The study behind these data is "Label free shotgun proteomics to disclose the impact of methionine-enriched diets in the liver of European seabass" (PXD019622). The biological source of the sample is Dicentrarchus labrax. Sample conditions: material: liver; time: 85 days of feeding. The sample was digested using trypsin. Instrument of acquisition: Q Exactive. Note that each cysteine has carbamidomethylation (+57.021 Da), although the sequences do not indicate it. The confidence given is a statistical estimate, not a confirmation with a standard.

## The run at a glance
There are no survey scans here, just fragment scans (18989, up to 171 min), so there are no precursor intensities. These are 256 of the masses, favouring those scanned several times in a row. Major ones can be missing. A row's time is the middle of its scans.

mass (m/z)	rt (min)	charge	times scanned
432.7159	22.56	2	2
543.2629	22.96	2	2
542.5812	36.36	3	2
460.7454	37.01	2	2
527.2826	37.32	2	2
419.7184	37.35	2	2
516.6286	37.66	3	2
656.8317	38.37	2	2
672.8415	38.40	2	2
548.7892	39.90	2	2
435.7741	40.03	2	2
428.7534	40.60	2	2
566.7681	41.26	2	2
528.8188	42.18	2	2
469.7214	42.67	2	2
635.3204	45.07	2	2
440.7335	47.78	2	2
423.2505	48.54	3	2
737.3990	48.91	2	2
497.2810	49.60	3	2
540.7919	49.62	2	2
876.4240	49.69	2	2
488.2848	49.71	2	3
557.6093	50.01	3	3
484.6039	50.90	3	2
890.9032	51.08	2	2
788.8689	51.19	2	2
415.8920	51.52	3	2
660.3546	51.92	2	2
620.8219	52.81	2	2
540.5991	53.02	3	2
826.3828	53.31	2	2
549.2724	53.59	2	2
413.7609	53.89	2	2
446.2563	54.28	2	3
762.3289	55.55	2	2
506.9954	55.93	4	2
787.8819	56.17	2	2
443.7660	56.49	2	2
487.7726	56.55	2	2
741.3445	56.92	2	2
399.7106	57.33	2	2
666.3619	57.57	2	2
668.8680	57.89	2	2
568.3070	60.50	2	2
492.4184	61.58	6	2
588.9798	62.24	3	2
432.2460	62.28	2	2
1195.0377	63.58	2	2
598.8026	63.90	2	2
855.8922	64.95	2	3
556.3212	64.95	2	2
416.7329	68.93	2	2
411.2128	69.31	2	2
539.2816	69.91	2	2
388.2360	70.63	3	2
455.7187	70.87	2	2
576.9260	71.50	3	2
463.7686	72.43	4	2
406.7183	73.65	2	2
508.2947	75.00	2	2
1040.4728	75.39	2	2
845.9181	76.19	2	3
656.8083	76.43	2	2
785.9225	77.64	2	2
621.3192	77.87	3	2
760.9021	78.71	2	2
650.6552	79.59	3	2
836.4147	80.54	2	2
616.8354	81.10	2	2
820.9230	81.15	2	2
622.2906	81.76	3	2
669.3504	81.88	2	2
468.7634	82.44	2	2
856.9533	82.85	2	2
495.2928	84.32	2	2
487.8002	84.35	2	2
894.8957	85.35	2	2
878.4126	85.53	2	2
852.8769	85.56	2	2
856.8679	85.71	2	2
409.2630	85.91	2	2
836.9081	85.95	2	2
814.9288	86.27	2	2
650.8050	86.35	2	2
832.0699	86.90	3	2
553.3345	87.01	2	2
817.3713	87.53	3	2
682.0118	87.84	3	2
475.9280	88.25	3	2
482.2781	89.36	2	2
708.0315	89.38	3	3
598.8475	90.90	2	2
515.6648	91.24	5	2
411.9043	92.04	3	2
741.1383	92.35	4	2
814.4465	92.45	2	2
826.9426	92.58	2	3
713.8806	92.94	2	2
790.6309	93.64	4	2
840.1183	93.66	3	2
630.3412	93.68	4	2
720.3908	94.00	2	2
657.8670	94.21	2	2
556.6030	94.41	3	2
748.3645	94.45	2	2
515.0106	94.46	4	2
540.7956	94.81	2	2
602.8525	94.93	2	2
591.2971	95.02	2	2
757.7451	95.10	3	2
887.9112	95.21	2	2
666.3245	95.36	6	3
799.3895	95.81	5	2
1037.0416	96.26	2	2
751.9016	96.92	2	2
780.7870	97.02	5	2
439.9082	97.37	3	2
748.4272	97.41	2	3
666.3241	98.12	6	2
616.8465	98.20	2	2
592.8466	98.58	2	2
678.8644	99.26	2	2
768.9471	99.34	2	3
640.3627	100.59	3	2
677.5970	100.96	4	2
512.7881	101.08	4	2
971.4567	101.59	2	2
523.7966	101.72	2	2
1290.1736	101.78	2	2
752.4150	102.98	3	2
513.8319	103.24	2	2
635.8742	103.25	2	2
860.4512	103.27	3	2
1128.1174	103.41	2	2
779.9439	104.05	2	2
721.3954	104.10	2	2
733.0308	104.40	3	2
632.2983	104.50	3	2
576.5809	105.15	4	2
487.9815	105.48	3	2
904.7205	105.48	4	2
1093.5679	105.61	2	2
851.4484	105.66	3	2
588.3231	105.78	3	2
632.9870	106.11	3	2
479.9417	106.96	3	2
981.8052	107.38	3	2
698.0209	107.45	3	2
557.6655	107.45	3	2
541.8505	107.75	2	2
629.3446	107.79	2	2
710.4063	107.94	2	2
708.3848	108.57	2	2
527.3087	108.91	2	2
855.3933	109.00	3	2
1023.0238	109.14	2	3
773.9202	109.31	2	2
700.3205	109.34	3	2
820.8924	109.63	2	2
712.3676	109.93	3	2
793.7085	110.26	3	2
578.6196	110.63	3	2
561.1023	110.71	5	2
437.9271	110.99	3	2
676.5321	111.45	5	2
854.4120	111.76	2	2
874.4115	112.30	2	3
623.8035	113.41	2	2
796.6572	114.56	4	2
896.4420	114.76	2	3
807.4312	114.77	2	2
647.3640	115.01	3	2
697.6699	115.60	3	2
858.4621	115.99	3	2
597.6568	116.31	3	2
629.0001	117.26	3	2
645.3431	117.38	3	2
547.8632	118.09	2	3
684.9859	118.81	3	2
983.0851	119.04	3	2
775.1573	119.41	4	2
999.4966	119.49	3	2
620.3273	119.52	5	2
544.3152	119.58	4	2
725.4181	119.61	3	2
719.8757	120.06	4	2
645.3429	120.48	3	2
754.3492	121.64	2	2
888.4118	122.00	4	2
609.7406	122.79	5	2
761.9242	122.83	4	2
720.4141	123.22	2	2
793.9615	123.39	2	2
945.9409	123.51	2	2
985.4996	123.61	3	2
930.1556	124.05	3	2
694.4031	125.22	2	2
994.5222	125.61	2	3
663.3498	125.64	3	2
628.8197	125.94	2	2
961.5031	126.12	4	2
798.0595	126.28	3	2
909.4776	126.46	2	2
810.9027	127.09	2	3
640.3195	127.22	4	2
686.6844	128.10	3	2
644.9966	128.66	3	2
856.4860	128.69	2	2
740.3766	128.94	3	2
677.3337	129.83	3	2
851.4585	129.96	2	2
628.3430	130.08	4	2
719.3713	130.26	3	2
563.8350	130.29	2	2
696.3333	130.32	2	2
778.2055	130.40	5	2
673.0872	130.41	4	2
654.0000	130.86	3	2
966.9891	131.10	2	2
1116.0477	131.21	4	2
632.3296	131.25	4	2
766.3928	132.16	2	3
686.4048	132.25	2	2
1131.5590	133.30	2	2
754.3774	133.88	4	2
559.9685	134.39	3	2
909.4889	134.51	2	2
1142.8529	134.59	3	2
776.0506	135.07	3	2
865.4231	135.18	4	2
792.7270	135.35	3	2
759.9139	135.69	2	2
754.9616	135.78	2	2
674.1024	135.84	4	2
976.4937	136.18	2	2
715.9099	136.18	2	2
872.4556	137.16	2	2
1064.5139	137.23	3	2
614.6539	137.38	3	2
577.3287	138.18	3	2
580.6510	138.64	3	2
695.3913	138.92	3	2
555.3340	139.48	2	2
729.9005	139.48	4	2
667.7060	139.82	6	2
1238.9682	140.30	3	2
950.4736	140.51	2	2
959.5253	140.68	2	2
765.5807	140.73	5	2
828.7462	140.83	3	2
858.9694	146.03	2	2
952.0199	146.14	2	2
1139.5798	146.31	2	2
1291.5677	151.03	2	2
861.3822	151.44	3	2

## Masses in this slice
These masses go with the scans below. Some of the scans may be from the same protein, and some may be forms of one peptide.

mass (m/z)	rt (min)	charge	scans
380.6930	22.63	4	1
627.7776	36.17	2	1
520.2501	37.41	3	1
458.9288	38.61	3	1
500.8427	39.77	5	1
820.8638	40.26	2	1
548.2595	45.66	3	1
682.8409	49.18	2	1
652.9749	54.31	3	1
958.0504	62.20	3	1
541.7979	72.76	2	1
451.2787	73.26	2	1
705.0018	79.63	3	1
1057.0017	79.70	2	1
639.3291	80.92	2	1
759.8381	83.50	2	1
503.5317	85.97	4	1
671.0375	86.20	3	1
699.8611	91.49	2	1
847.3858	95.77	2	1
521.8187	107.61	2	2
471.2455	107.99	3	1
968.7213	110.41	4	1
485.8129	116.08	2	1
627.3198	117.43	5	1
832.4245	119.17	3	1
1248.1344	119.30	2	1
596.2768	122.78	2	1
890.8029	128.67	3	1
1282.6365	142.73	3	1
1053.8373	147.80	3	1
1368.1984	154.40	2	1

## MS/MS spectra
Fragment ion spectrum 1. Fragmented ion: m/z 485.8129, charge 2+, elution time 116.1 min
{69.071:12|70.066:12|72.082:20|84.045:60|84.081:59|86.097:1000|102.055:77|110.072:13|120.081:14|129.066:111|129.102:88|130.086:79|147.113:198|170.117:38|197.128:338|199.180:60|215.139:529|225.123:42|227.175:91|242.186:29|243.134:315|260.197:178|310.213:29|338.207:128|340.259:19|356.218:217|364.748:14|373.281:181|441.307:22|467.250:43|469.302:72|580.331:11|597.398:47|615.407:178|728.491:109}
Proposed peptides: {"EILEILLK": 0.99}
Protein: glutamine--fructose-6-phosphate transaminase (isomerizing) (A0A8P4K3S6)
Matched peaks:
{69.071:12 none|70.066:12 none|72.082:20 none|84.045:60 imm(E-H2O)|84.081:59 imm(K-NH3)|86.097:1000 imm(L/I)|102.055:77 a1|110.072:13 none|120.081:14 none|129.066:111 none|129.102:88 y1-H2O|130.086:79 y1-NH3|147.113:198 y1|170.117:38 none|197.128:338 none|199.180:60 int IL-CO|215.139:529 a2|225.123:42 b2-H2O|227.175:91 int IL|242.186:29 y2-H2O|243.134:315 b2|260.197:178 y2|310.213:29 none|338.207:128 b3-H2O|340.259:19 int ILL|356.218:217 b3|364.748:14 y6++|373.281:181 y3|441.307:22 none|467.250:43 b4-H2O|469.302:72 int ILEI|580.331:11 b5-H2O|597.398:47 y5-H2O|615.407:178 y5|728.491:109 y6}

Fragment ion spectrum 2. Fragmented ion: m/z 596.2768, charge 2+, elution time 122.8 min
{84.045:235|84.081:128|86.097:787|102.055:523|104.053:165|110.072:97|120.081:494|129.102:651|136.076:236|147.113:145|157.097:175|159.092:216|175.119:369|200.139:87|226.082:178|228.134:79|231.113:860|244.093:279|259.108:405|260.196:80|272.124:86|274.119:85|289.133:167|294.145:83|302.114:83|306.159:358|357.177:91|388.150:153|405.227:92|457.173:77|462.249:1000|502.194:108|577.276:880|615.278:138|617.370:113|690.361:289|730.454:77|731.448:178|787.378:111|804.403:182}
Proposed peptides: {"(-17.03)-QFENLDGVMR": 0.99}
Protein: Formimidoyltransferase-cyclodeaminase (ftcd, A0A8C4H032)
Matched peaks:
{84.045:235 a1|84.081:128 none|86.097:787 imm(L/I)|102.055:523 imm(E)|104.053:165 imm(M)|110.072:97 none|120.081:494 imm(F)|129.102:651 int GV-CO|136.076:236 none|147.113:145 none|157.097:175 int GV|159.092:216 none|175.119:369 y1|200.139:87 int NL-CO|226.082:178 int EN-H2O|228.134:79 int NL|231.113:860 a2|244.093:279 int EN|259.108:405 b2|260.196:80 none|272.124:86 int DGV|274.119:85 none|289.133:167 y2-NH3|294.145:83 none|302.114:83 none|306.159:358 y2|357.177:91 int ENL|388.150:153 b3|405.227:92 y3|457.173:77 none|462.249:1000 y4|502.194:108 b4|577.276:880 y5|615.278:138 b5|617.370:113 none|690.361:289 y6|730.454:77 none|731.448:178 none|787.378:111 y7-NH3|804.403:182 y7}

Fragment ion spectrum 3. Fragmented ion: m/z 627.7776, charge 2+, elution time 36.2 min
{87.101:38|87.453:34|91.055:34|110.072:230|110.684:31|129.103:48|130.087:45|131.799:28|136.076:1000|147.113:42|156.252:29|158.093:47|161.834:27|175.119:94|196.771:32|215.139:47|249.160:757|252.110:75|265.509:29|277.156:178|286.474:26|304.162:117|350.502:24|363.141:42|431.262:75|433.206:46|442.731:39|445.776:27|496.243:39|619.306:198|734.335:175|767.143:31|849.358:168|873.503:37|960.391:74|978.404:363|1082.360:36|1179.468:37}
Proposed peptides: {"YLEDDSVEER": 0.99}
Protein: pancreatic elastase (ELA3, E6ZF37)
Matched peaks:
{87.101:38 none|87.453:34 none|91.055:34 none|110.072:230 none|110.684:31 none|129.103:48 none|130.087:45 none|131.799:28 none|136.076:1000 imm(Y)|147.113:42 none|156.252:29 none|158.093:47 y1-NH3|161.834:27 none|175.119:94 y1|196.771:32 none|215.139:47 none|249.160:757 a2|252.110:75 none|265.509:29 none|277.156:178 b2|286.474:26 none|304.162:117 y2|350.502:24 none|363.141:42 none|431.262:75 none|433.206:46 y3|442.731:39 none|445.776:27 none|496.243:39 none|619.306:198 y5|734.335:175 y6|767.143:31 none|849.358:168 y7|873.503:37 none|960.391:74 y8-H2O|978.404:363 y8|1082.360:36 none|1179.468:37 none}

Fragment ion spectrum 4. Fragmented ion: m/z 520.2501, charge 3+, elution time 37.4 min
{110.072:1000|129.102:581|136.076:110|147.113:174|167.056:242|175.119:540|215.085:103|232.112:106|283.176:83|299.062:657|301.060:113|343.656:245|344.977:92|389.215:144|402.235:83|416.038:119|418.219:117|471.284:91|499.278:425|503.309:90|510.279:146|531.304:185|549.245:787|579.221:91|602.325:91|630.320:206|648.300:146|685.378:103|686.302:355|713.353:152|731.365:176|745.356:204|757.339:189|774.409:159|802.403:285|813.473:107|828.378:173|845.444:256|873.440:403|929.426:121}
Proposed peptides: {"RGWVMTAAHCVDR": 0.99}
Protein: pancreatic elastase (ELA3, E6ZF37)
Matched peaks:
{110.072:1000 imm(H)|129.102:581 none|136.076:110 none|147.113:174 none|167.056:242 none|175.119:540 y1|215.085:103 none|232.112:106 none|283.176:83 none|299.062:657 none|301.060:113 none|343.656:245 y5++|344.977:92 none|389.215:144 y3|402.235:83 none|416.038:119 none|418.219:117 none|471.284:91 a4|499.278:425 b4|503.309:90 none|510.279:146 none|531.304:185 none|549.245:787 y4|579.221:91 none|602.325:91 a5|630.320:206 b5|648.300:146 none|685.378:103 none|686.302:355 y5|713.353:152 b6-H2O|731.365:176 b6|745.356:204 none|757.339:189 y6|774.409:159 a7|802.403:285 b7|813.473:107 none|828.378:173 y7|845.444:256 a8|873.440:403 b8|929.426:121 y8}

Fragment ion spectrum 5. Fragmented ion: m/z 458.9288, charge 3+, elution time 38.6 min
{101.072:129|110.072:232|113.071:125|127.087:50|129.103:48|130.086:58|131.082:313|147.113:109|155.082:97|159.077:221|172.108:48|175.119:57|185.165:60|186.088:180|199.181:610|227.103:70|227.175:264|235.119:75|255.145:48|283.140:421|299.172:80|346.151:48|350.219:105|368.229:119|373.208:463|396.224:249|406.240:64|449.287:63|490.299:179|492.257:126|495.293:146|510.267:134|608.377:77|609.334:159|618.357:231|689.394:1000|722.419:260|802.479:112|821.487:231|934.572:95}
Proposed peptides: {"ASPGQIVIVHPEK": 0.99}
Protein: Protein disulfide-isomerase A4 (PDIA4, E6ZII6)
Matched peaks:
{101.072:129 imm(Q)|110.072:232 imm(H)|113.071:125 none|127.087:50 none|129.103:48 y1-H2O|130.086:58 y1-NH3|131.082:313 a2|147.113:109 y1|155.082:97 none|159.077:221 b2|172.108:48 none|175.119:57 none|185.165:60 none|186.088:180 none|199.181:610 none|227.103:70 none|227.175:264 none|235.119:75 none|255.145:48 none|283.140:421 int PGQ|299.172:80 int GQI|346.151:48 none|350.219:105 int IVH|368.229:119 none|373.208:463 y3|396.224:249 int PGQI|406.240:64 y11+++|449.287:63 int VIVH|490.299:179 none|492.257:126 y4-H2O|495.293:146 int PGQIV|510.267:134 y4|608.377:77 int PGQIVI|609.334:159 y5|618.357:231 none|689.394:1000 none|722.419:260 y6|802.479:112 none|821.487:231 y7|934.572:95 y8}
Another precursor seems to contribute: LLAQTTLR (2+), giving y1 = 175.119, b2 = 227.175, y4 = 490.299, y5 = 618.357, y6 = 689.394, y7 = 802.479

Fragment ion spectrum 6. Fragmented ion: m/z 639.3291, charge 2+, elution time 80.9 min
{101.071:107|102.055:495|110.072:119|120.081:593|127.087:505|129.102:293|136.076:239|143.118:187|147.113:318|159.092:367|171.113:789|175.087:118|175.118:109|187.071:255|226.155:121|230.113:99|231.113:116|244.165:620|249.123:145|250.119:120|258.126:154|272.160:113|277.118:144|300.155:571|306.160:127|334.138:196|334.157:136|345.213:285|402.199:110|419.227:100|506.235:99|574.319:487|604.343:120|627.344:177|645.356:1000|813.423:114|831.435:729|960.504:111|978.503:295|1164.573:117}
Proposed peptides: {"LGEFWATQTPK": 0.99}
Protein: High mobility group protein B2 (A0A8P4G850)
Matched peaks:
{101.071:107 imm(Q)|102.055:495 imm(E)|110.072:119 none|120.081:593 imm(F)|127.087:505 none|129.102:293 y1-H2O|136.076:239 none|143.118:187 a2|147.113:318 y1|159.092:367 imm(W)|171.113:789 b2|175.087:118 none|175.118:109 none|187.071:255 int GE|226.155:121 y2-H2O|230.113:99 int TQ|231.113:116 none|244.165:620 y2|249.123:145 int EF-CO|250.119:120 none|258.126:154 none|272.160:113 a3|277.118:144 int EF|300.155:571 b3|306.160:127 int FW-CO|334.138:196 int GEF|334.157:136 int FW|345.213:285 y3|402.199:110 int ATQT|419.227:100 none|506.235:99 none|574.319:487 y5|604.343:120 none|627.344:177 y6-H2O|645.356:1000 y6|813.423:114 y7-H2O|831.435:729 y7|960.504:111 none|978.503:295 y8|1164.573:117 y10}

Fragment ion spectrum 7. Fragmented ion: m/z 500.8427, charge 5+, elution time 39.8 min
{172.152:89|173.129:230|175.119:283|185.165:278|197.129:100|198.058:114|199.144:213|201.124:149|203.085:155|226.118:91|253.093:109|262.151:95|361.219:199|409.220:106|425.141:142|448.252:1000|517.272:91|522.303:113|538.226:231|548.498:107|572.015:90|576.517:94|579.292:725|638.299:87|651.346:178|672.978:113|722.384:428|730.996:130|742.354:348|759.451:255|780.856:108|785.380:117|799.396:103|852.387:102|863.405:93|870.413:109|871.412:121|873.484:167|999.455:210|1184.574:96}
Proposed peptides: {"VVLGDHDINSHEGKEQYMSVSR": 0.99}
Protein: pancreatic elastase (ELA3, E6ZF37)
Matched peaks:
{172.152:89 none|173.129:230 none|175.119:283 y1|185.165:278 none|197.129:100 none|198.058:114 none|199.144:213 b2|201.124:149 none|203.085:155 none|226.118:91 none|253.093:109 int DH|262.151:95 y2|361.219:199 y3|409.220:106 none|425.141:142 int GDHD|448.252:1000 y4|517.272:91 none|522.303:113 none|538.226:231 none|548.498:107 none|572.015:90 none|576.517:94 none|579.292:725 y5|638.299:87 none|651.346:178 none|672.978:113 y17+++|722.384:428 none|730.996:130 none|742.354:348 y6|759.451:255 none|780.856:108 none|785.380:117 none|799.396:103 none|852.387:102 none|863.405:93 none|870.413:109 y7|871.412:121 b16-NH3++|873.484:167 none|999.455:210 y8|1184.574:96 y10}

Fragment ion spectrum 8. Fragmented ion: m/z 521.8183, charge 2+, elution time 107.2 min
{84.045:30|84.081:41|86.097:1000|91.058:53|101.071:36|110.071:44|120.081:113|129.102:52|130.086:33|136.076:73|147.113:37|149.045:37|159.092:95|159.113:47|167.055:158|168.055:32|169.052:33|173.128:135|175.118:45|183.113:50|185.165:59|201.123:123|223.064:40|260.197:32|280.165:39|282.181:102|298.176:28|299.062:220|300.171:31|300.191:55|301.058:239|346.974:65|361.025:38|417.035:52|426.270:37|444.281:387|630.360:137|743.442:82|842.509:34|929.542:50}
Proposed peptides: {"ISVLWPSLK": 0.99}
Protein: Formimidoyltransferase-cyclodeaminase (ftcd, A0A8C4H032)
Matched peaks:
{84.045:30 none|84.081:41 imm(K-NH3)|86.097:1000 imm(L/I)|91.058:53 none|101.071:36 none|110.071:44 none|120.081:113 none|129.102:52 y1-H2O|130.086:33 y1-NH3|136.076:73 none|147.113:37 y1|149.045:37 none|159.092:95 imm(W)|159.113:47 none|167.055:158 none|168.055:32 none|169.052:33 none|173.128:135 a2|175.118:45 none|183.113:50 b2-H2O|185.165:59 none|201.123:123 b2|223.064:40 none|260.197:32 y2|280.165:39 int PSL-H2O|282.181:102 b3-H2O|298.176:28 int PSL|299.062:220 none|300.171:31 int LW|300.191:55 b3|301.058:239 none|346.974:65 none|361.025:38 none|417.035:52 none|426.270:37 y4-H2O|444.281:387 y4|630.360:137 y5|743.442:82 y6|842.509:34 y7|929.542:50 y8}

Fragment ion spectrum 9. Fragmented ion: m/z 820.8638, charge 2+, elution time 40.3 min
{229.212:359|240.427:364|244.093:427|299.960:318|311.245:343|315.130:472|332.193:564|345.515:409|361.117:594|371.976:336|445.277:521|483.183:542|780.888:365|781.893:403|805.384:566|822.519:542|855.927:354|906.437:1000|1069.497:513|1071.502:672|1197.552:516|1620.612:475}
Proposed peptides: {"EADQGAYTCEAINAK": 0.90}
Protein: Heparan sulfate proteoglycan 2 (A0A8P4GNT0)
Matched peaks:
{229.212:359 none|240.427:364 none|244.093:427 none|299.960:318 none|311.245:343 none|315.130:472 int ADQ|332.193:564 y3|345.515:409 none|361.117:594 int CEA|371.976:336 none|445.277:521 y4|483.183:542 b5-H2O|780.888:365 none|781.893:403 none|805.384:566 y7|822.519:542 none|855.927:354 none|906.437:1000 y8|1069.497:513 y9|1071.502:672 none|1197.552:516 y11|1620.612:475 none}

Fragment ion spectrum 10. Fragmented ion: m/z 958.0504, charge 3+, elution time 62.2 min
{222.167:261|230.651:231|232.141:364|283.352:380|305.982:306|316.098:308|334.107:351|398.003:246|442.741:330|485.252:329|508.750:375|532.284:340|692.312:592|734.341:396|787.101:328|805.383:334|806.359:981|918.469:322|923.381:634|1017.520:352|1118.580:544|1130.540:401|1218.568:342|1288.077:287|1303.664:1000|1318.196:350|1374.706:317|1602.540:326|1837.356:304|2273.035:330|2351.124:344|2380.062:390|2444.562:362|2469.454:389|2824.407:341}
Proposed peptides: {"DSMVCAGGGSESGCQGDSGGPLNCSVNGR": 0.90}
Protein: pancreatic elastase (ELA3, E6ZF37)
Matched peaks:
{222.167:261 none|230.651:231 none|232.141:364 y2|283.352:380 none|305.982:306 none|316.098:308 b3-H2O|334.107:351 b3|398.003:246 none|442.741:330 none|485.252:329 none|508.750:375 y9++|532.284:340 y5|692.312:592 y6|734.341:396 none|787.101:328 none|805.383:334 none|806.359:981 y7|918.469:322 none|923.381:634 none|1017.520:352 none|1118.580:544 none|1130.540:401 y11|1218.568:342 none|1288.077:287 none|1303.664:1000 none|1318.196:350 none|1374.706:317 none|1602.540:326 none|1837.356:304 none|2273.035:330 none|2351.124:344 none|2380.062:390 none|2444.562:362 none|2469.454:389 none|2824.407:341 none}

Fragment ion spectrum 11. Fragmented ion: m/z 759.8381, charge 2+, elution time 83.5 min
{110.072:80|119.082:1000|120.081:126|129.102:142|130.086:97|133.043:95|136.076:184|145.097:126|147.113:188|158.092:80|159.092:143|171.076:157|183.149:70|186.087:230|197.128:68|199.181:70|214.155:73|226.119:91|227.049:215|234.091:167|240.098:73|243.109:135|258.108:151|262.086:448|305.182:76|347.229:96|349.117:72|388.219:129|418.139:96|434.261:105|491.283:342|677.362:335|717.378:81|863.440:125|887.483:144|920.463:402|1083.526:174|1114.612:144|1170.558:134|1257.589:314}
Proposed peptides: {"TCSSYGWWGSTVK": 0.99}
Protein: pancreatic elastase (ELA3, E6ZF37)
Matched peaks:
{110.072:80 none|119.082:1000 none|120.081:126 none|129.102:142 y1-H2O|130.086:97 y1-NH3|133.043:95 imm(C(cam))|136.076:184 imm(Y)|145.097:126 none|147.113:188 y1|158.092:80 none|159.092:143 imm(W)|171.076:157 none|183.149:70 none|186.087:230 none|197.128:68 none|199.181:70 none|214.155:73 none|226.119:91 none|227.049:215 none|234.091:167 a2|240.098:73 none|243.109:135 none|258.108:151 none|262.086:448 b2|305.182:76 none|347.229:96 y3|349.117:72 b3|388.219:129 none|418.139:96 b4-H2O|434.261:105 y4|491.283:342 y5|677.362:335 y6|717.378:81 none|863.440:125 y7|887.483:144 none|920.463:402 y8|1083.526:174 y9|1114.612:144 none|1170.558:134 y10|1257.589:314 y11}

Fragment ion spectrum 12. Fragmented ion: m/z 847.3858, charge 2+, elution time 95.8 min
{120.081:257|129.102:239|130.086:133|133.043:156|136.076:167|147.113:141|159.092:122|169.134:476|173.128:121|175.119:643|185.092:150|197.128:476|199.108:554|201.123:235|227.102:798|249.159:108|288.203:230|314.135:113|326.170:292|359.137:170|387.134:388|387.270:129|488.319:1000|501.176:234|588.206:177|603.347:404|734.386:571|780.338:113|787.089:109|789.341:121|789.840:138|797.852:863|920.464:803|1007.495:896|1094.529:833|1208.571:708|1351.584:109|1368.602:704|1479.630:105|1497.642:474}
Proposed peptides: {"VPECNSSWMDTVIR": 0.99}
Protein: Acetyltransferase component of pyruvate dehydrogenase complex (dlat, A0A8P4KE63)
Matched peaks:
{120.081:257 none|129.102:239 none|130.086:133 none|133.043:156 imm(C(cam))|136.076:167 none|147.113:141 none|159.092:122 imm(W)|169.134:476 a2|173.128:121 int TV-CO|175.119:643 y1|185.092:150 none|197.128:476 b2|199.108:554 int PE-CO|201.123:235 int TV|227.102:798 int PE|249.159:108 none|288.203:230 y2|314.135:113 none|326.170:292 b3|359.137:170 none|387.134:388 int PEC|387.270:129 y3|488.319:1000 y4|501.176:234 int PECN|588.206:177 int PECNS|603.347:404 y5|734.386:571 y6|780.338:113 none|787.089:109 none|789.341:121 y13-NH3++|789.840:138 y13-NH3++ isotope|797.852:863 y13++|920.464:803 y7|1007.495:896 y8|1094.529:833 y9|1208.571:708 y10|1351.584:109 y11-NH3|1368.602:704 y11|1479.630:105 y12-H2O|1497.642:474 y12}

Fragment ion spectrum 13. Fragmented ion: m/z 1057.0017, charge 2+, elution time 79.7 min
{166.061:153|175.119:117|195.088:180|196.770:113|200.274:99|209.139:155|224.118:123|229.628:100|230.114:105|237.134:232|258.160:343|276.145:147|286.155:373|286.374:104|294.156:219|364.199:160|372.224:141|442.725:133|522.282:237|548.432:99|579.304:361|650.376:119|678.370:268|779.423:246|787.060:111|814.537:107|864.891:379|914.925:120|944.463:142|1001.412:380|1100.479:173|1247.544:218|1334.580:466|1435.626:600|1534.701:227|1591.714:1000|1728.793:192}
Proposed peptides: {"WVVHGVTSFVSSSGCNAYR": 0.99}
Protein: pancreatic elastase (ELA3, E6ZF37)
Matched peaks:
{166.061:153 none|175.119:117 y1|195.088:180 int HG|196.770:113 none|200.274:99 none|209.139:155 int VH-CO|224.118:123 none|229.628:100 none|230.114:105 none|237.134:232 int VH|258.160:343 a2|276.145:147 none|286.155:373 b2|286.374:104 none|294.156:219 int VHG|364.199:160 none|372.224:141 none|442.725:133 none|522.282:237 b4|548.432:99 none|579.304:361 b5|650.376:119 a6|678.370:268 b6|779.423:246 b7|787.060:111 none|814.537:107 none|864.891:379 y16++|914.925:120 none|944.463:142 none|1001.412:380 y9|1100.479:173 y10|1247.544:218 y11|1334.580:466 y12|1435.626:600 y13|1534.701:227 y14|1591.714:1000 y15|1728.793:192 none}

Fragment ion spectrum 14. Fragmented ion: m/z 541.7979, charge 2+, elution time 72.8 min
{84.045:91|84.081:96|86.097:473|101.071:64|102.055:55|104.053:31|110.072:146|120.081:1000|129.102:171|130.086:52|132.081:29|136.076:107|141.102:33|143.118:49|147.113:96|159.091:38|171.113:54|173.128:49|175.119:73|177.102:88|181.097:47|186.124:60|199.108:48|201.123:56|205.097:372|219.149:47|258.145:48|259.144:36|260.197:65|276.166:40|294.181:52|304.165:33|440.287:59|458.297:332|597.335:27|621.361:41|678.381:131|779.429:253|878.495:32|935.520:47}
Proposed peptides: {"FGVTGYPTLK": 0.99}
Protein: Protein disulfide-isomerase A4 (PDIA4, E6ZII6)
Matched peaks:
{84.045:91 none|84.081:96 imm(K-NH3)|86.097:473 imm(L/I)|101.071:64 none|102.055:55 none|104.053:31 none|110.072:146 none|120.081:1000 imm(F)|129.102:171 y1-H2O|130.086:52 y1-NH3|132.081:29 none|136.076:107 imm(Y)|141.102:33 none|143.118:49 none|147.113:96 y1|159.091:38 none|171.113:54 int PT-CO|173.128:49 int VT-CO|175.119:73 none|177.102:88 a2|181.097:47 int PT-H2O|186.124:60 none|199.108:48 int PT|201.123:56 int VT|205.097:372 b2|219.149:47 none|258.145:48 int GVT|259.144:36 none|260.197:65 y2|276.166:40 none|294.181:52 none|304.165:33 b3|440.287:59 y4-H2O|458.297:332 y4|597.335:27 none|621.361:41 y5|678.381:131 y6|779.429:253 y7|878.495:32 y8|935.520:47 y9}

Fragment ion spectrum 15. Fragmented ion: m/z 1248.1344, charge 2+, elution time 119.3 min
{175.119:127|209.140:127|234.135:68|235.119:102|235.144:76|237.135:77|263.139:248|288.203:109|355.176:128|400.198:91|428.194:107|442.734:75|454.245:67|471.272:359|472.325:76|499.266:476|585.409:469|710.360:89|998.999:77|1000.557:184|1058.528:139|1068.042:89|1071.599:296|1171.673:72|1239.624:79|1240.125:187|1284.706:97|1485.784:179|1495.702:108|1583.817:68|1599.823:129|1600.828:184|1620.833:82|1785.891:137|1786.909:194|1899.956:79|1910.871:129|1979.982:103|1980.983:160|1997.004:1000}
Proposed peptides: {"VYVHPNWNSNNVAGGWDIALLR": 0.99}
Protein: pancreatic elastase (ELA3, E6ZF37)
Matched peaks:
{175.119:127 y1|209.140:127 int VH-CO|234.135:68 none|235.119:102 int HP|235.144:76 a2|237.135:77 int VH|263.139:248 b2|288.203:109 y2|355.176:128 none|400.198:91 int YVH|428.194:107 none|442.734:75 none|454.245:67 none|471.272:359 a4|472.325:76 y4|499.266:476 b4|585.409:469 y5|710.360:89 b6|998.999:77 y18++|1000.557:184 y9|1058.528:139 y19-H2O++|1068.042:89 none|1071.599:296 y10|1171.673:72 none|1239.624:79 precursor-NH3++|1240.125:187 precursor-NH3++ isotope|1284.706:97 y12|1485.784:179 y14|1495.702:108 b13|1583.817:68 none|1599.823:129 y15|1600.828:184 y15 isotope|1620.833:82 none|1785.891:137 y16|1786.909:194 y16 isotope|1899.956:79 y17|1910.871:129 b17|1979.982:103 y18-NH3|1980.983:160 y18-NH3 isotope|1997.004:1000 y18}

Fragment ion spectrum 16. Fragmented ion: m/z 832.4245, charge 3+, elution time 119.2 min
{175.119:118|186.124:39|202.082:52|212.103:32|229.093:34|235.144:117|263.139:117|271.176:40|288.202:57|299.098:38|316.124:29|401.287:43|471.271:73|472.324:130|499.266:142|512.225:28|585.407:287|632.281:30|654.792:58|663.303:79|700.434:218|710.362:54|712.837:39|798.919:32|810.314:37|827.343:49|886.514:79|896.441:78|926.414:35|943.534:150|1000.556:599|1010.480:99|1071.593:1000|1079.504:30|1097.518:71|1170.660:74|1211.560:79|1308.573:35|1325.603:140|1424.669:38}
The same neutral mass as scan 15, at another charge and at about the same time. Shared peaks include scan 15's b4, b6, y1, y2, y4, y5, y9 and y10.
Proposed peptides: {"VYVHPNWNSNNVAGGWDIALLR": 0.99}
Protein: pancreatic elastase (ELA3, E6ZF37)
Matched peaks:
{175.119:118 y1|186.124:39 none|202.082:52 int NS|212.103:32 int PN|229.093:34 int NN|235.144:117 a2|263.139:117 b2|271.176:40 y2-NH3|288.202:57 y2|299.098:38 none|316.124:29 int NSN|401.287:43 y3|471.271:73 a4|472.324:130 y4|499.266:142 b4|512.225:28 int PNWN|585.407:287 y5|632.281:30 none|654.792:58 b11-NH3++|663.303:79 b11++|700.434:218 y6|710.362:54 b6|712.837:39 b12++|798.919:32 none|810.314:37 none|827.343:49 none|886.514:79 y7|896.441:78 b7|926.414:35 none|943.534:150 y8|1000.556:599 y9|1010.480:99 b8|1071.593:1000 y10|1079.504:30 b9-H2O|1097.518:71 b9|1170.660:74 y11|1211.560:79 b10|1308.573:35 b11-NH3|1325.603:140 b11|1424.669:38 b12}

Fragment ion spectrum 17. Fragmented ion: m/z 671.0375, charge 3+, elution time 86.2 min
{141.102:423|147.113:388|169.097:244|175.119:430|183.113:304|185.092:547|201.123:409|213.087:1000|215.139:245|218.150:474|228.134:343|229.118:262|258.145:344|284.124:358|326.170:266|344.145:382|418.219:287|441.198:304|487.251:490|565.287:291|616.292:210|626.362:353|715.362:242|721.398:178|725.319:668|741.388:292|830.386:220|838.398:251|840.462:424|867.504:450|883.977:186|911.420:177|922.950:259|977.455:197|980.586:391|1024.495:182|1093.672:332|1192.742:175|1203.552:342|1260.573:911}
Proposed peptides: {"INFDNNTVILGGLKDHIK": 0.90}
Protein: glutamine--fructose-6-phosphate transaminase (isomerizing) (A0A8P4K3S6)
Matched peaks:
{141.102:423 none|147.113:388 y1|169.097:244 none|175.119:430 none|183.113:304 none|185.092:547 none|201.123:409 none|213.087:1000 none|215.139:245 none|218.150:474 none|228.134:343 b2|229.118:262 none|258.145:344 none|284.124:358 none|326.170:266 none|344.145:382 none|418.219:287 none|441.198:304 none|487.251:490 none|565.287:291 none|616.292:210 none|626.362:353 none|715.362:242 none|721.398:178 none|725.319:668 none|741.388:292 none|830.386:220 none|838.398:251 none|840.462:424 none|867.504:450 y8|883.977:186 y16-NH3++|911.420:177 none|922.950:259 none|977.455:197 none|980.586:391 y9|1024.495:182 none|1093.672:332 y10|1192.742:175 y11|1203.552:342 none|1260.573:911 none}

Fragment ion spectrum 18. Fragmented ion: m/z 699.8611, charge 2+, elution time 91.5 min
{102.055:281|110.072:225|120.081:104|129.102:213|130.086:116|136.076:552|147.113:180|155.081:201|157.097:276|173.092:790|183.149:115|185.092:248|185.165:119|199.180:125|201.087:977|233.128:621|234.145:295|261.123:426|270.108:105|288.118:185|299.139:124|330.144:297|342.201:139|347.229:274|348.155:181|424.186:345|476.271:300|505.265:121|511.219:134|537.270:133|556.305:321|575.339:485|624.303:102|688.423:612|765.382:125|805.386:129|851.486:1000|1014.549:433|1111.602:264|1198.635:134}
Proposed peptides: {"AESPYYIVELSK": 0.99}
Protein: Alpha glucosidase 2 (gaa2, A0A8C4NY26)
Matched peaks:
{102.055:281 imm(E)|110.072:225 none|120.081:104 none|129.102:213 y1-H2O|130.086:116 y1-NH3|136.076:552 imm(Y)|147.113:180 y1|155.081:201 none|157.097:276 int SP-CO|173.092:790 a2|183.149:115 none|185.092:248 int SP|185.165:119 none|199.180:125 none|201.087:977 b2|233.128:621 int PY-CO|234.145:295 y2|261.123:426 int PY|270.108:105 b3-H2O|288.118:185 b3|299.139:124 none|330.144:297 int SPY-H2O|342.201:139 int IVE|347.229:274 y3|348.155:181 int SPY|424.186:345 int PYY|476.271:300 y4|505.265:121 int YIVE|511.219:134 int SPYY|537.270:133 int PYYI|556.305:321 y9++|575.339:485 y5|624.303:102 none|688.423:612 y6|765.382:125 int PYYIVE|805.386:129 none|851.486:1000 y7|1014.549:433 y8|1111.602:264 y9|1198.635:134 y10}

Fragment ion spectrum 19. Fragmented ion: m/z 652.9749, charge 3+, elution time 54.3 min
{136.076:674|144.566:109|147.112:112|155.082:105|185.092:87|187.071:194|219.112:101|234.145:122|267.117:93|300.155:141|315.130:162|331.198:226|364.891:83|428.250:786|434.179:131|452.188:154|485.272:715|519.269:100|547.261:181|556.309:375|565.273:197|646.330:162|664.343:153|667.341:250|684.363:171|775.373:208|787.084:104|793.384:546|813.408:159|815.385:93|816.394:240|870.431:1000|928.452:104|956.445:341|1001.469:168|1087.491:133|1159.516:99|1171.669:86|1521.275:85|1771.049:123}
Proposed peptides: {"EQHGIVEYMGEQAGPPSK": 0.99}
Protein: Protein disulfide-isomerase A4 (PDIA4, E6ZII6)
Matched peaks:
{136.076:674 imm(Y)|144.566:109 none|147.112:112 y1|155.082:105 int GP|185.092:87 int PS|187.071:194 int GE|219.112:101 none|234.145:122 y2|267.117:93 none|300.155:141 none|315.130:162 int GEQ|331.198:226 y3|364.891:83 none|428.250:786 y4|434.179:131 b4-H2O|452.188:154 b4|485.272:715 y5|519.269:100 none|547.261:181 b5-H2O|556.309:375 y6|565.273:197 b5|646.330:162 b6-H2O|664.343:153 b6|667.341:250 y7-NH3|684.363:171 y7|775.373:208 b7-H2O|787.084:104 none|793.384:546 b7|813.408:159 y8|815.385:93 none|816.394:240 none|870.431:1000 y9|928.452:104 a8|956.445:341 b8|1001.469:168 y10|1087.491:133 b9|1159.516:99 none|1171.669:86 none|1521.275:85 none|1771.049:123 none}

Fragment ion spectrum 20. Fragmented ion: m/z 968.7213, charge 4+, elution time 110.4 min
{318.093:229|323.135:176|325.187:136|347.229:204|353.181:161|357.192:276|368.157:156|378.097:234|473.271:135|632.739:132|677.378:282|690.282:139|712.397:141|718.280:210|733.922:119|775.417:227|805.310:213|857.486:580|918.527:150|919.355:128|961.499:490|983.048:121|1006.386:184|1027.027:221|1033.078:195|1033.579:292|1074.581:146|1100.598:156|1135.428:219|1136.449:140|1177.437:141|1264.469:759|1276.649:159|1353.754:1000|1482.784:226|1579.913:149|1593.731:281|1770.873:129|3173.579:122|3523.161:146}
Proposed peptides: {"SSGGEHYSGGSEELSDDITQQQLLPGVKDPNLWTVK": 0.90}
Protein: Transcription elongation factor SPT5 (A0A8C4NJK2)
Matched peaks:
{318.093:229 int SDD|323.135:176 none|325.187:136 int PNL|347.229:204 y3|353.181:161 none|357.192:276 none|368.157:156 none|378.097:234 none|473.271:135 none|632.739:132 b13++|677.378:282 y12++|690.282:139 a7|712.397:141 none|718.280:210 b7|733.922:119 y13++|775.417:227 none|805.310:213 b8|857.486:580 y7|918.527:150 y16++|919.355:128 b10|961.499:490 none|983.048:121 none|1006.386:184 b11|1027.027:221 none|1033.078:195 y18++|1033.579:292 y18++ isotope|1074.581:146 none|1100.598:156 y9|1135.428:219 b12|1136.449:140 none|1177.437:141 none|1264.469:759 b13|1276.649:159 none|1353.754:1000 y12|1482.784:226 none|1579.913:149 y14|1593.731:281 none|1770.873:129 none|3173.579:122 none|3523.161:146 none}

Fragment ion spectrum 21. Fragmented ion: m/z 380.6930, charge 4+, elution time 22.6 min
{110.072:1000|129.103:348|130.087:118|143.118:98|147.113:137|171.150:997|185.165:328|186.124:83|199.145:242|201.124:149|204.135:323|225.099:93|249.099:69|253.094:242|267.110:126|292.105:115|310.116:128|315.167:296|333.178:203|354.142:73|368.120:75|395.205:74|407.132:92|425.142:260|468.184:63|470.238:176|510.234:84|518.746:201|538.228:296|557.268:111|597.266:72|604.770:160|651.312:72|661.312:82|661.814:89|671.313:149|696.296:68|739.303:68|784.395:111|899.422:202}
Proposed peptides: {"VVLGDHDINSHEGK": 0.99}
Protein: pancreatic elastase (ELA3, E6ZF37)
Matched peaks:
{110.072:1000 imm(H)|129.103:348 y1-H2O|130.087:118 y1-NH3|143.118:98 none|147.113:137 y1|171.150:997 a2|185.165:328 none|186.124:83 y2-H2O|199.145:242 b2|201.124:149 none|204.135:323 y2|225.099:93 int SH|249.099:69 int HE-H2O|253.094:242 int DH|267.110:126 int HE|292.105:115 none|310.116:128 int GDH|315.167:296 y3-H2O|333.178:203 y3|354.142:73 int SHE|368.120:75 int DHD|395.205:74 none|407.132:92 none|425.142:260 int GDHD|468.184:63 int NSHE|470.238:176 y4|510.234:84 y9-NH3++|518.746:201 y9++|538.228:296 none|557.268:111 y5|597.266:72 none|604.770:160 y11++|651.312:72 none|661.312:82 y12++|661.814:89 y12++ isotope|671.313:149 y6|696.296:68 none|739.303:68 none|784.395:111 y7|899.422:202 y8}

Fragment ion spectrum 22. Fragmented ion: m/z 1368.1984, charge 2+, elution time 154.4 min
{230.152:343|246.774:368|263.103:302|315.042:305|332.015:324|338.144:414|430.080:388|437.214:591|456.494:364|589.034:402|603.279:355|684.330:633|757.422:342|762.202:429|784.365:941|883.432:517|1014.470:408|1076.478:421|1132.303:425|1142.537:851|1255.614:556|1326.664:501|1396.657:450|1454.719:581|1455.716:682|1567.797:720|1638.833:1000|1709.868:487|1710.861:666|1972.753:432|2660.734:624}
Proposed peptides: {"TAAPGGGSVSAAVAALGAALGAMVGQMTYGK": 0.90}
Protein: Formimidoyltransferase-cyclodeaminase (ftcd, A0A8C4H032)
Matched peaks:
{230.152:343 none|246.774:368 none|263.103:302 none|315.042:305 none|332.015:324 none|338.144:414 none|430.080:388 none|437.214:591 b6-H2O|456.494:364 none|589.034:402 none|603.279:355 none|684.330:633 none|757.422:342 none|762.202:429 none|784.365:941 y7|883.432:517 y8|1014.470:408 y9|1076.478:421 none|1132.303:425 none|1142.537:851 y11|1255.614:556 y12|1326.664:501 y13|1396.657:450 none|1454.719:581 y15|1455.716:682 y15 isotope|1567.797:720 y16|1638.833:1000 y17|1709.868:487 y18|1710.861:666 y18 isotope|1972.753:432 none|2660.734:624 none}

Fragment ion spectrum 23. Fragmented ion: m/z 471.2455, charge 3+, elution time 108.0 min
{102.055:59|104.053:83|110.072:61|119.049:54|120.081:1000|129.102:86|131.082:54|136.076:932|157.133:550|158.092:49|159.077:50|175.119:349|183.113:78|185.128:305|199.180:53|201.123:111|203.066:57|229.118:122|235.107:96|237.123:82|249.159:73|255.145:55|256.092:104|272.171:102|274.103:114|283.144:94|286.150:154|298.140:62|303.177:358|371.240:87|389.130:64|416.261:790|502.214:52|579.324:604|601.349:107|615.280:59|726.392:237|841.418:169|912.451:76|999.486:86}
Proposed peptides: {"ALLDSADFYIQR": 0.99}
Protein: Formimidoyltransferase-cyclodeaminase (ftcd, A0A8C4H032)
Matched peaks:
{102.055:59 none|104.053:83 none|110.072:61 none|119.049:54 none|120.081:1000 imm(F)|129.102:86 none|131.082:54 int SA-CO|136.076:932 imm(Y)|157.133:550 a2|158.092:49 y1-NH3|159.077:50 int SA|175.119:349 y1|183.113:78 none|185.128:305 b2|199.180:53 none|201.123:111 int LD-CO|203.066:57 int DS|229.118:122 int LD|235.107:96 none|237.123:82 none|249.159:73 none|255.145:55 none|256.092:104 int DSA-H2O|272.171:102 none|274.103:114 int DSA|283.144:94 none|286.150:154 y2-NH3|298.140:62 none|303.177:358 y2|371.240:87 none|389.130:64 int DSAD|416.261:790 y3|502.214:52 none|579.324:604 y4|601.349:107 none|615.280:59 none|726.392:237 y5|841.418:169 y6|912.451:76 y7|999.486:86 y8}

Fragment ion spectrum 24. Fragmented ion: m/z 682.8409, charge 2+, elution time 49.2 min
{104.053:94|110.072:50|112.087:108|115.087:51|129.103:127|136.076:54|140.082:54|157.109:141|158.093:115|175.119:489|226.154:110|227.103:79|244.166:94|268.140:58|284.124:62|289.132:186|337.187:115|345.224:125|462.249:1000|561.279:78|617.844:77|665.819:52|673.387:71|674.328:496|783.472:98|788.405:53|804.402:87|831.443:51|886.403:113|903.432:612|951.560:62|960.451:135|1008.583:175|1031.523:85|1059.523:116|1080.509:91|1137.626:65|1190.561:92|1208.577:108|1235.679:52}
Relative to scan 2, this peptide measures about 173.13 Da heavier. Recurring here: that scan's y1, y4 and y7. Moved by the same mass: scan 2's b3 to 561.279 (b4 here), b5 to 788.405 (b6 here).
Proposed peptides: {"RQFENLDGVMR": 0.99}
Protein: Formimidoyltransferase-cyclodeaminase (ftcd, A0A8C4H032)
Matched peaks:
{104.053:94 imm(M)|110.072:50 none|112.087:108 imm(R-NH3)|115.087:51 none|129.103:127 none|136.076:54 none|140.082:54 none|157.109:141 y1-H2O|158.093:115 y1-NH3|175.119:489 y1|226.154:110 none|227.103:79 none|244.166:94 none|268.140:58 b2-NH3|284.124:62 none|289.132:186 y2-NH3|337.187:115 none|345.224:125 none|462.249:1000 y4|561.279:78 b4|617.844:77 none|665.819:52 none|673.387:71 none|674.328:496 precursor-NH3++|783.472:98 none|788.405:53 b6|804.402:87 y7|831.443:51 none|886.403:113 b7-NH3|903.432:612 b7|951.560:62 none|960.451:135 b8|1008.583:175 none|1031.523:85 a9|1059.523:116 b9|1080.509:91 y9|1137.626:65 none|1190.561:92 b10|1208.577:108 y10|1235.679:52 none}

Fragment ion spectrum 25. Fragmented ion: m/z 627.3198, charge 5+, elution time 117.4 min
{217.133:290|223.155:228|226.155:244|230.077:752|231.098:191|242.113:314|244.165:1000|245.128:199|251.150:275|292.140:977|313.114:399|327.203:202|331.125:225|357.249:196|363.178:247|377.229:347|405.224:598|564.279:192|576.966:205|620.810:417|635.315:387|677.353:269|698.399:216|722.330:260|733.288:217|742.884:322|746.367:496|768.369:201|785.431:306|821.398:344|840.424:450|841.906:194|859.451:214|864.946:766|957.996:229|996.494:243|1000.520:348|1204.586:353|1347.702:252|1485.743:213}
Proposed peptides: {"DNTEPGHIPGSISVPFHSFLSQSGHFLPK": 0.90}
Protein: Sulfurtransferase (LOC127354484, A0A8P4KQJ4)
Matched peaks:
{217.133:290 int PF-CO|223.155:228 int HI-CO|226.155:244 y2-H2O|230.077:752 b2|231.098:191 int TE|242.113:314 int PGS|244.165:1000 y2|245.128:199 int PF|251.150:275 int HI|292.140:977 int PGH|313.114:399 b3-H2O|327.203:202 none|331.125:225 b3|357.249:196 y3|363.178:247 none|377.229:347 none|405.224:598 int PGHI|564.279:192 none|576.966:205 y15+++|620.810:417 none|635.315:387 none|677.353:269 none|698.399:216 y6|722.330:260 none|733.288:217 b7-H2O|742.884:322 y13++|746.367:496 none|768.369:201 none|785.431:306 y7|821.398:344 none|840.424:450 none|841.906:194 none|859.451:214 y24+++|864.946:766 y15++|957.996:229 y17++|996.494:243 none|1000.520:348 y9|1204.586:353 none|1347.702:252 y12|1485.743:213 none}

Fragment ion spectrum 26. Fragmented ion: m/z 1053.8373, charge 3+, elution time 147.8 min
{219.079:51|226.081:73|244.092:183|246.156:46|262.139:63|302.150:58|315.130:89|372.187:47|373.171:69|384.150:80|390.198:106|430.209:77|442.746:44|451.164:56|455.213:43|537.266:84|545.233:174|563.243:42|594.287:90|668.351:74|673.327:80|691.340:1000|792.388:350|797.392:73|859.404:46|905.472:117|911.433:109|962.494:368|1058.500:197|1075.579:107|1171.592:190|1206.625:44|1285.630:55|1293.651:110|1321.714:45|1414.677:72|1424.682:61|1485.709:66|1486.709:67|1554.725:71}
Proposed peptides: no confident match

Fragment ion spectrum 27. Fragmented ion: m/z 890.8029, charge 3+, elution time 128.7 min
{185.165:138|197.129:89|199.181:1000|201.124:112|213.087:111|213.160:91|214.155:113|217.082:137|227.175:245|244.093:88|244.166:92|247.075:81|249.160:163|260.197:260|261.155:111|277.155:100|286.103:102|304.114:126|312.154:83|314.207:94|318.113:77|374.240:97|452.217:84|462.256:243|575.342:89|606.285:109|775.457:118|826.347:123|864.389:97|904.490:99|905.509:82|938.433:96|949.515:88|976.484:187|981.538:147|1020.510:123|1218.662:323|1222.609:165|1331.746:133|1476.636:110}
Proposed peptides: {"IISESIQTNESHISNLESIISDLK": 0.90}
Protein: Golgin A4 (golga4, A0A8C4GN50)
Matched peaks:
{185.165:138 none|197.129:89 none|199.181:1000 a2|201.124:112 int IS|213.087:111 none|213.160:91 none|214.155:113 none|217.082:137 int SE|227.175:245 b2|244.093:88 int NE|244.166:92 none|247.075:81 none|249.160:163 none|260.197:260 y2|261.155:111 none|277.155:100 none|286.103:102 int SES-H2O|304.114:126 int SES|312.154:83 none|314.207:94 b3|318.113:77 none|374.240:97 none|452.217:84 none|462.256:243 y4|575.342:89 y5|606.285:109 none|775.457:118 y7|826.347:123 none|864.389:97 none|904.490:99 y8|905.509:82 none|938.433:96 none|949.515:88 none|976.484:187 none|981.538:147 none|1020.510:123 none|1218.662:323 y11|1222.609:165 y22++|1331.746:133 y12|1476.636:110 none}

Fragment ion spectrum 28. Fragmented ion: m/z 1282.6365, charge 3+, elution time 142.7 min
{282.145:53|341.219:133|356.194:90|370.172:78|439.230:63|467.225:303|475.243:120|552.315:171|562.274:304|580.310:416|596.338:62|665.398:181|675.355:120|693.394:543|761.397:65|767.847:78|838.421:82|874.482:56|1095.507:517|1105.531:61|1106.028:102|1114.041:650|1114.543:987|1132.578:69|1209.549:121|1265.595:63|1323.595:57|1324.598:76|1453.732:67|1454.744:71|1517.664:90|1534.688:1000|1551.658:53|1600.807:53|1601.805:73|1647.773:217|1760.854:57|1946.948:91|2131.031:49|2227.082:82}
Proposed peptides: {"LSSDASLNSYVQLGALPPSGQILPNNNPCYISGWGR": 0.90}
Protein: pancreatic elastase (ELA3, E6ZF37)
Matched peaks:
{282.145:53 int PPS|341.219:133 int VQL|356.194:90 none|370.172:78 int PSGQ|439.230:63 int LPNN|467.225:303 int PPSGQ|475.243:120 y4|552.315:171 none|562.274:304 y5|580.310:416 int PPSGQI|596.338:62 int PSGQIL|665.398:181 none|675.355:120 y6|693.394:543 none|761.397:65 none|767.847:78 y13++|838.421:82 y7|874.482:56 none|1095.507:517 y9|1105.531:61 y20-NH3++|1106.028:102 y20-NH3++ isotope|1114.041:650 y20++|1114.543:987 y20++ isotope|1132.578:69 none|1209.549:121 y10|1265.595:63 b12|1323.595:57 y11|1324.598:76 y11 isotope|1453.732:67 none|1454.744:71 none|1517.664:90 y13-NH3|1534.688:1000 y13|1551.658:53 none|1600.807:53 none|1601.805:73 none|1647.773:217 y14|1760.854:57 y15|1946.948:91 none|2131.031:49 none|2227.082:82 y20}

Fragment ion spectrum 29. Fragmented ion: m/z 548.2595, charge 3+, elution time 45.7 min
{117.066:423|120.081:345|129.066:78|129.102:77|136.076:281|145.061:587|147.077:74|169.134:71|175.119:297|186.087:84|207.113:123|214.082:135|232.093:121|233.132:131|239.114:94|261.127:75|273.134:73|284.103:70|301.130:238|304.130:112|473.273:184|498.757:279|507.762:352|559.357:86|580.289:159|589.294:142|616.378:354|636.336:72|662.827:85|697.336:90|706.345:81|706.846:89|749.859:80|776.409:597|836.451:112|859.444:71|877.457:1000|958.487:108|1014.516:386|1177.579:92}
Proposed peptides: {"SGSSFYHTCGGTLIR": 0.99}
Protein: pancreatic elastase (ELA3, E6ZF37)
Matched peaks:
{117.066:423 a2|120.081:345 imm(F)|129.066:78 none|129.102:77 none|136.076:281 imm(Y)|145.061:587 b2|147.077:74 none|169.134:71 none|175.119:297 y1|186.087:84 none|207.113:123 none|214.082:135 b3-H2O|232.093:121 b3|233.132:131 none|239.114:94 int HT|261.127:75 none|273.134:73 int YH-CO|284.103:70 none|301.130:238 int YH|304.130:112 none|473.273:184 none|498.757:279 y9-H2O++|507.762:352 y9++|559.357:86 y5|580.289:159 y10-H2O++|589.294:142 y10++|616.378:354 y6|636.336:72 none|662.827:85 y11++|697.336:90 y12-H2O++|706.345:81 y12++|706.846:89 y12++ isotope|749.859:80 y13++|776.409:597 y7|836.451:112 none|859.444:71 y8-H2O|877.457:1000 y8|958.487:108 none|1014.516:386 y9|1177.579:92 y10}

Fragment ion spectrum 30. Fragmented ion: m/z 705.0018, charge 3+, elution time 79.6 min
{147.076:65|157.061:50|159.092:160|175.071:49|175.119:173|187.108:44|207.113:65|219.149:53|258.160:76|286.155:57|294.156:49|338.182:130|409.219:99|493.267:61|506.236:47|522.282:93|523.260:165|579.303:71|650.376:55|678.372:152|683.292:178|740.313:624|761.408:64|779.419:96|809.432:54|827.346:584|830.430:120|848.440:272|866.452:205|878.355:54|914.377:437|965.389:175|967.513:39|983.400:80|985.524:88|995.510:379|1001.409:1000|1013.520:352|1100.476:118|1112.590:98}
The same neutral mass as scan 13, in a different charge state and at about the same time. The peaks in common include that scan's b2, b4, b5, b6, b7, y1, y9 and y10.
Proposed peptides: {"WVVHGVTSFVSSSGCNAYR": 0.99}
Protein: pancreatic elastase (ELA3, E6ZF37)
Matched peaks:
{147.076:65 int SS-CO|157.061:50 int SS-H2O|159.092:160 imm(W)|175.071:49 int SS|175.119:173 y1|187.108:44 int VS|207.113:65 none|219.149:53 none|258.160:76 a2|286.155:57 b2|294.156:49 int VHG|338.182:130 y2|409.219:99 y3|493.267:61 none|506.236:47 y4-NH3|522.282:93 b4|523.260:165 y4|579.303:71 b5|650.376:55 a6|678.372:152 b6|683.292:178 y5|740.313:624 y6|761.408:64 b7-H2O|779.419:96 b7|809.432:54 none|827.346:584 y7|830.430:120 none|848.440:272 b8-H2O|866.452:205 b8|878.355:54 none|914.377:437 y8|965.389:175 none|967.513:39 none|983.400:80 y9-H2O|985.524:88 a9|995.510:379 b9-H2O|1001.409:1000 y9|1013.520:352 b9|1100.476:118 y10|1112.590:98 b10}

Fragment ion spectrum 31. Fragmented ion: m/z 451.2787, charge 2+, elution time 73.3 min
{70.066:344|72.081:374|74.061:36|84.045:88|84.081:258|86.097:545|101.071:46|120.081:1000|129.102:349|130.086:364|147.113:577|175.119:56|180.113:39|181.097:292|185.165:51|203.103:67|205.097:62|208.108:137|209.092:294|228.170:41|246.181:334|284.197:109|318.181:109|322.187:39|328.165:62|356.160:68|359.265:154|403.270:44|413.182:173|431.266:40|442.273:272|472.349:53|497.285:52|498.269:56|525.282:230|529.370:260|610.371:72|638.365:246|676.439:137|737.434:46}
Proposed peptides: {"QPFGLIVK": 0.99}
Protein: Alpha glucosidase 2 (gaa2, A0A8C4NY26)
Matched peaks:
{70.066:344 imm(P)|72.081:374 imm(V)|74.061:36 none|84.045:88 imm(Q-NH3)|84.081:258 imm(K-NH3)|86.097:545 imm(L/I)|101.071:46 a1|120.081:1000 imm(F)|129.102:349 y1-H2O|130.086:364 y1-NH3|147.113:577 y1|175.119:56 none|180.113:39 none|181.097:292 none|185.165:51 none|203.103:67 none|205.097:62 int FG|208.108:137 b2-H2O|209.092:294 b2-NH3|228.170:41 y2-H2O|246.181:334 y2|284.197:109 int GLI|318.181:109 int FGL|322.187:39 none|328.165:62 none|356.160:68 b3-NH3|359.265:154 y3|403.270:44 none|413.182:173 b4-NH3|431.266:40 int FGLI|442.273:272 precursor-H2O++|472.349:53 y4|497.285:52 none|498.269:56 none|525.282:230 b5-H2O|529.370:260 y5|610.371:72 none|638.365:246 b6-H2O|676.439:137 y6|737.434:46 b7-H2O}

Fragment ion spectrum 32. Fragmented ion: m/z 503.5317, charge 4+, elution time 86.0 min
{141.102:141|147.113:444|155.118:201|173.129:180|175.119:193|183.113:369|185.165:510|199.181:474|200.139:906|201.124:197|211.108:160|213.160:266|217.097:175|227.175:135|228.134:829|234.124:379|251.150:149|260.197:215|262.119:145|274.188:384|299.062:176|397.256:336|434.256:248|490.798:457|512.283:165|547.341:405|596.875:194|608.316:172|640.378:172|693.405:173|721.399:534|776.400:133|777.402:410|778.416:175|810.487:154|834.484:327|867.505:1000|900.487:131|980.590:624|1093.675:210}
Same neutral mass as scan 17, in a different charge state and at about the same time. Recurring here: that scan's b2, y1, y8, y9 and y10.
Proposed peptides: {"INFDNNTVILGGLKDHIK": 0.99}
Protein: glutamine--fructose-6-phosphate transaminase (isomerizing) (A0A8P4K3S6)
Matched peaks:
{141.102:141 none|147.113:444 y1|155.118:201 none|173.129:180 int TV-CO|175.119:193 none|183.113:369 int TV-H2O|185.165:510 int VI-CO|199.181:474 int IL-CO|200.139:906 a2|201.124:197 int TV|211.108:160 b2-NH3|213.160:266 int VI|217.097:175 none|227.175:135 int IL|228.134:829 b2|234.124:379 int NF-CO|251.150:149 int HI|260.197:215 y2|262.119:145 int NF|274.188:384 none|299.062:176 none|397.256:336 y3|434.256:248 y8++|490.798:457 y9++|512.283:165 y4|547.341:405 y10++|596.875:194 y11++|608.316:172 none|640.378:172 y5|693.405:173 none|721.399:534 none|776.400:133 none|777.402:410 none|778.416:175 none|810.487:154 y7|834.484:327 none|867.505:1000 y8|900.487:131 none|980.590:624 y9|1093.675:210 y10}

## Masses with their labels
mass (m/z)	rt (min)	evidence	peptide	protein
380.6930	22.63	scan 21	VVLGDHDINSHEGK	ELA3
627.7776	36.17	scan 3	YLEDDSVEER	ELA3
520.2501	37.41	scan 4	RGWVMTAAHCVDR	ELA3
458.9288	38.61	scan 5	ASPGQIVIVHPEK	PDIA4
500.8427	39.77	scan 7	VVLGDHDINSHEGKEQYMSVSR	ELA3
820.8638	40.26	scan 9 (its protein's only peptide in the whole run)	EADQGAYTCEAINAK	Heparan sulfate proteoglycan 2 (A0A8P4GNT0) (rests on one peptide)
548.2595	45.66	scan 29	SGSSFYHTCGGTLIR	ELA3
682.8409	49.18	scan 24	RQFENLDGVMR	ftcd
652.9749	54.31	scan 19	EQHGIVEYMGEQAGPPSK	PDIA4
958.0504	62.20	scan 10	DSMVCAGGGSESGCQGDSGGPLNCSVNGR	ELA3
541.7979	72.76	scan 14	FGVTGYPTLK	PDIA4
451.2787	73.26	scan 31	QPFGLIVK	gaa2
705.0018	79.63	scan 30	WVVHGVTSFVSSSGCNAYR	ELA3
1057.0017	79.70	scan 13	WVVHGVTSFVSSSGCNAYR	ELA3
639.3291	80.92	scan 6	LGEFWATQTPK	High mobility group protein B2 (A0A8P4G850)
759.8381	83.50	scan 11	TCSSYGWWGSTVK	ELA3
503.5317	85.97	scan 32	INFDNNTVILGGLKDHIK	glutamine--fructose-6-phosphate transaminase (isomerizing) (A0A8P4K3S6)
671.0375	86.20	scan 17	INFDNNTVILGGLKDHIK	glutamine--fructose-6-phosphate transaminase (isomerizing) (A0A8P4K3S6)
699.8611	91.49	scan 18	AESPYYIVELSK	gaa2
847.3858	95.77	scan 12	VPECNSSWMDTVIR	dlat
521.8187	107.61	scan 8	ISVLWPSLK	ftcd
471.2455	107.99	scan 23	ALLDSADFYIQR	ftcd
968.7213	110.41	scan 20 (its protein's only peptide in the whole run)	SSGGEHYSGGSEELSDDITQQQLLPGVKDPNLWTVK	Transcription elongation factor SPT5 (A0A8C4NJK2) (rests on one peptide)
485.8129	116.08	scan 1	EILEILLK	glutamine--fructose-6-phosphate transaminase (isomerizing) (A0A8P4K3S6)
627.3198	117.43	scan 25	DNTEPGHIPGSISVPFHSFLSQSGHFLPK	Sulfurtransferase (A0A8P4KQJ4)
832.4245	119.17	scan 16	VYVHPNWNSNNVAGGWDIALLR	ELA3
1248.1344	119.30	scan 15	VYVHPNWNSNNVAGGWDIALLR	ELA3
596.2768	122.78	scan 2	(-17.03)-QFENLDGVMR	ftcd
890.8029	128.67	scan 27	IISESIQTNESHISNLESIISDLK	golga4
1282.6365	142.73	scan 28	LSSDASLNSYVQLGALPPSGQILPNNNPCYISGWGR	ELA3
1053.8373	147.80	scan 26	unknown	-
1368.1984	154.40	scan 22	TAAPGGGSVSAAVAALGAALGAMVGQMTYGK	ftcd

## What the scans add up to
- Scans 1, 17 and 32: 2 peptides of glutamine--fructose-6-phosphate transaminase (isomerizing) (A0A8P4K3S6). These scans cover residues 18-25 and 368-385 of its 705 residues.
- Scans 2, 8, 22, 23 and 24: 5 peptides of Formimidoyltransferase-cyclodeaminase (ftcd, A0A8C4H032). These scans cover residues 283-294, 356-397 and 463-471 of its 545 residues.
- Scans 3, 4, 7, 10, 11, 13, 15, 16, 21, 28, 29 and 30: 10 peptides of pancreatic elastase (ELA3, E6ZF37). These scans cover residues 24-33, 55-82, 88-167 and 190-250 of its 286 residues.
- Scans 5, 14 and 19: 3 peptides of Protein disulfide-isomerase A4 (PDIA4, E6ZII6). These scans cover residues 245-254, 269-286 and 348-360 of its 643 residues.
- Scans 18 and 31: 2 peptides of Alpha glucosidase 2 (gaa2, A0A8C4NY26). These scans cover residues 239-258 of its 970 residues.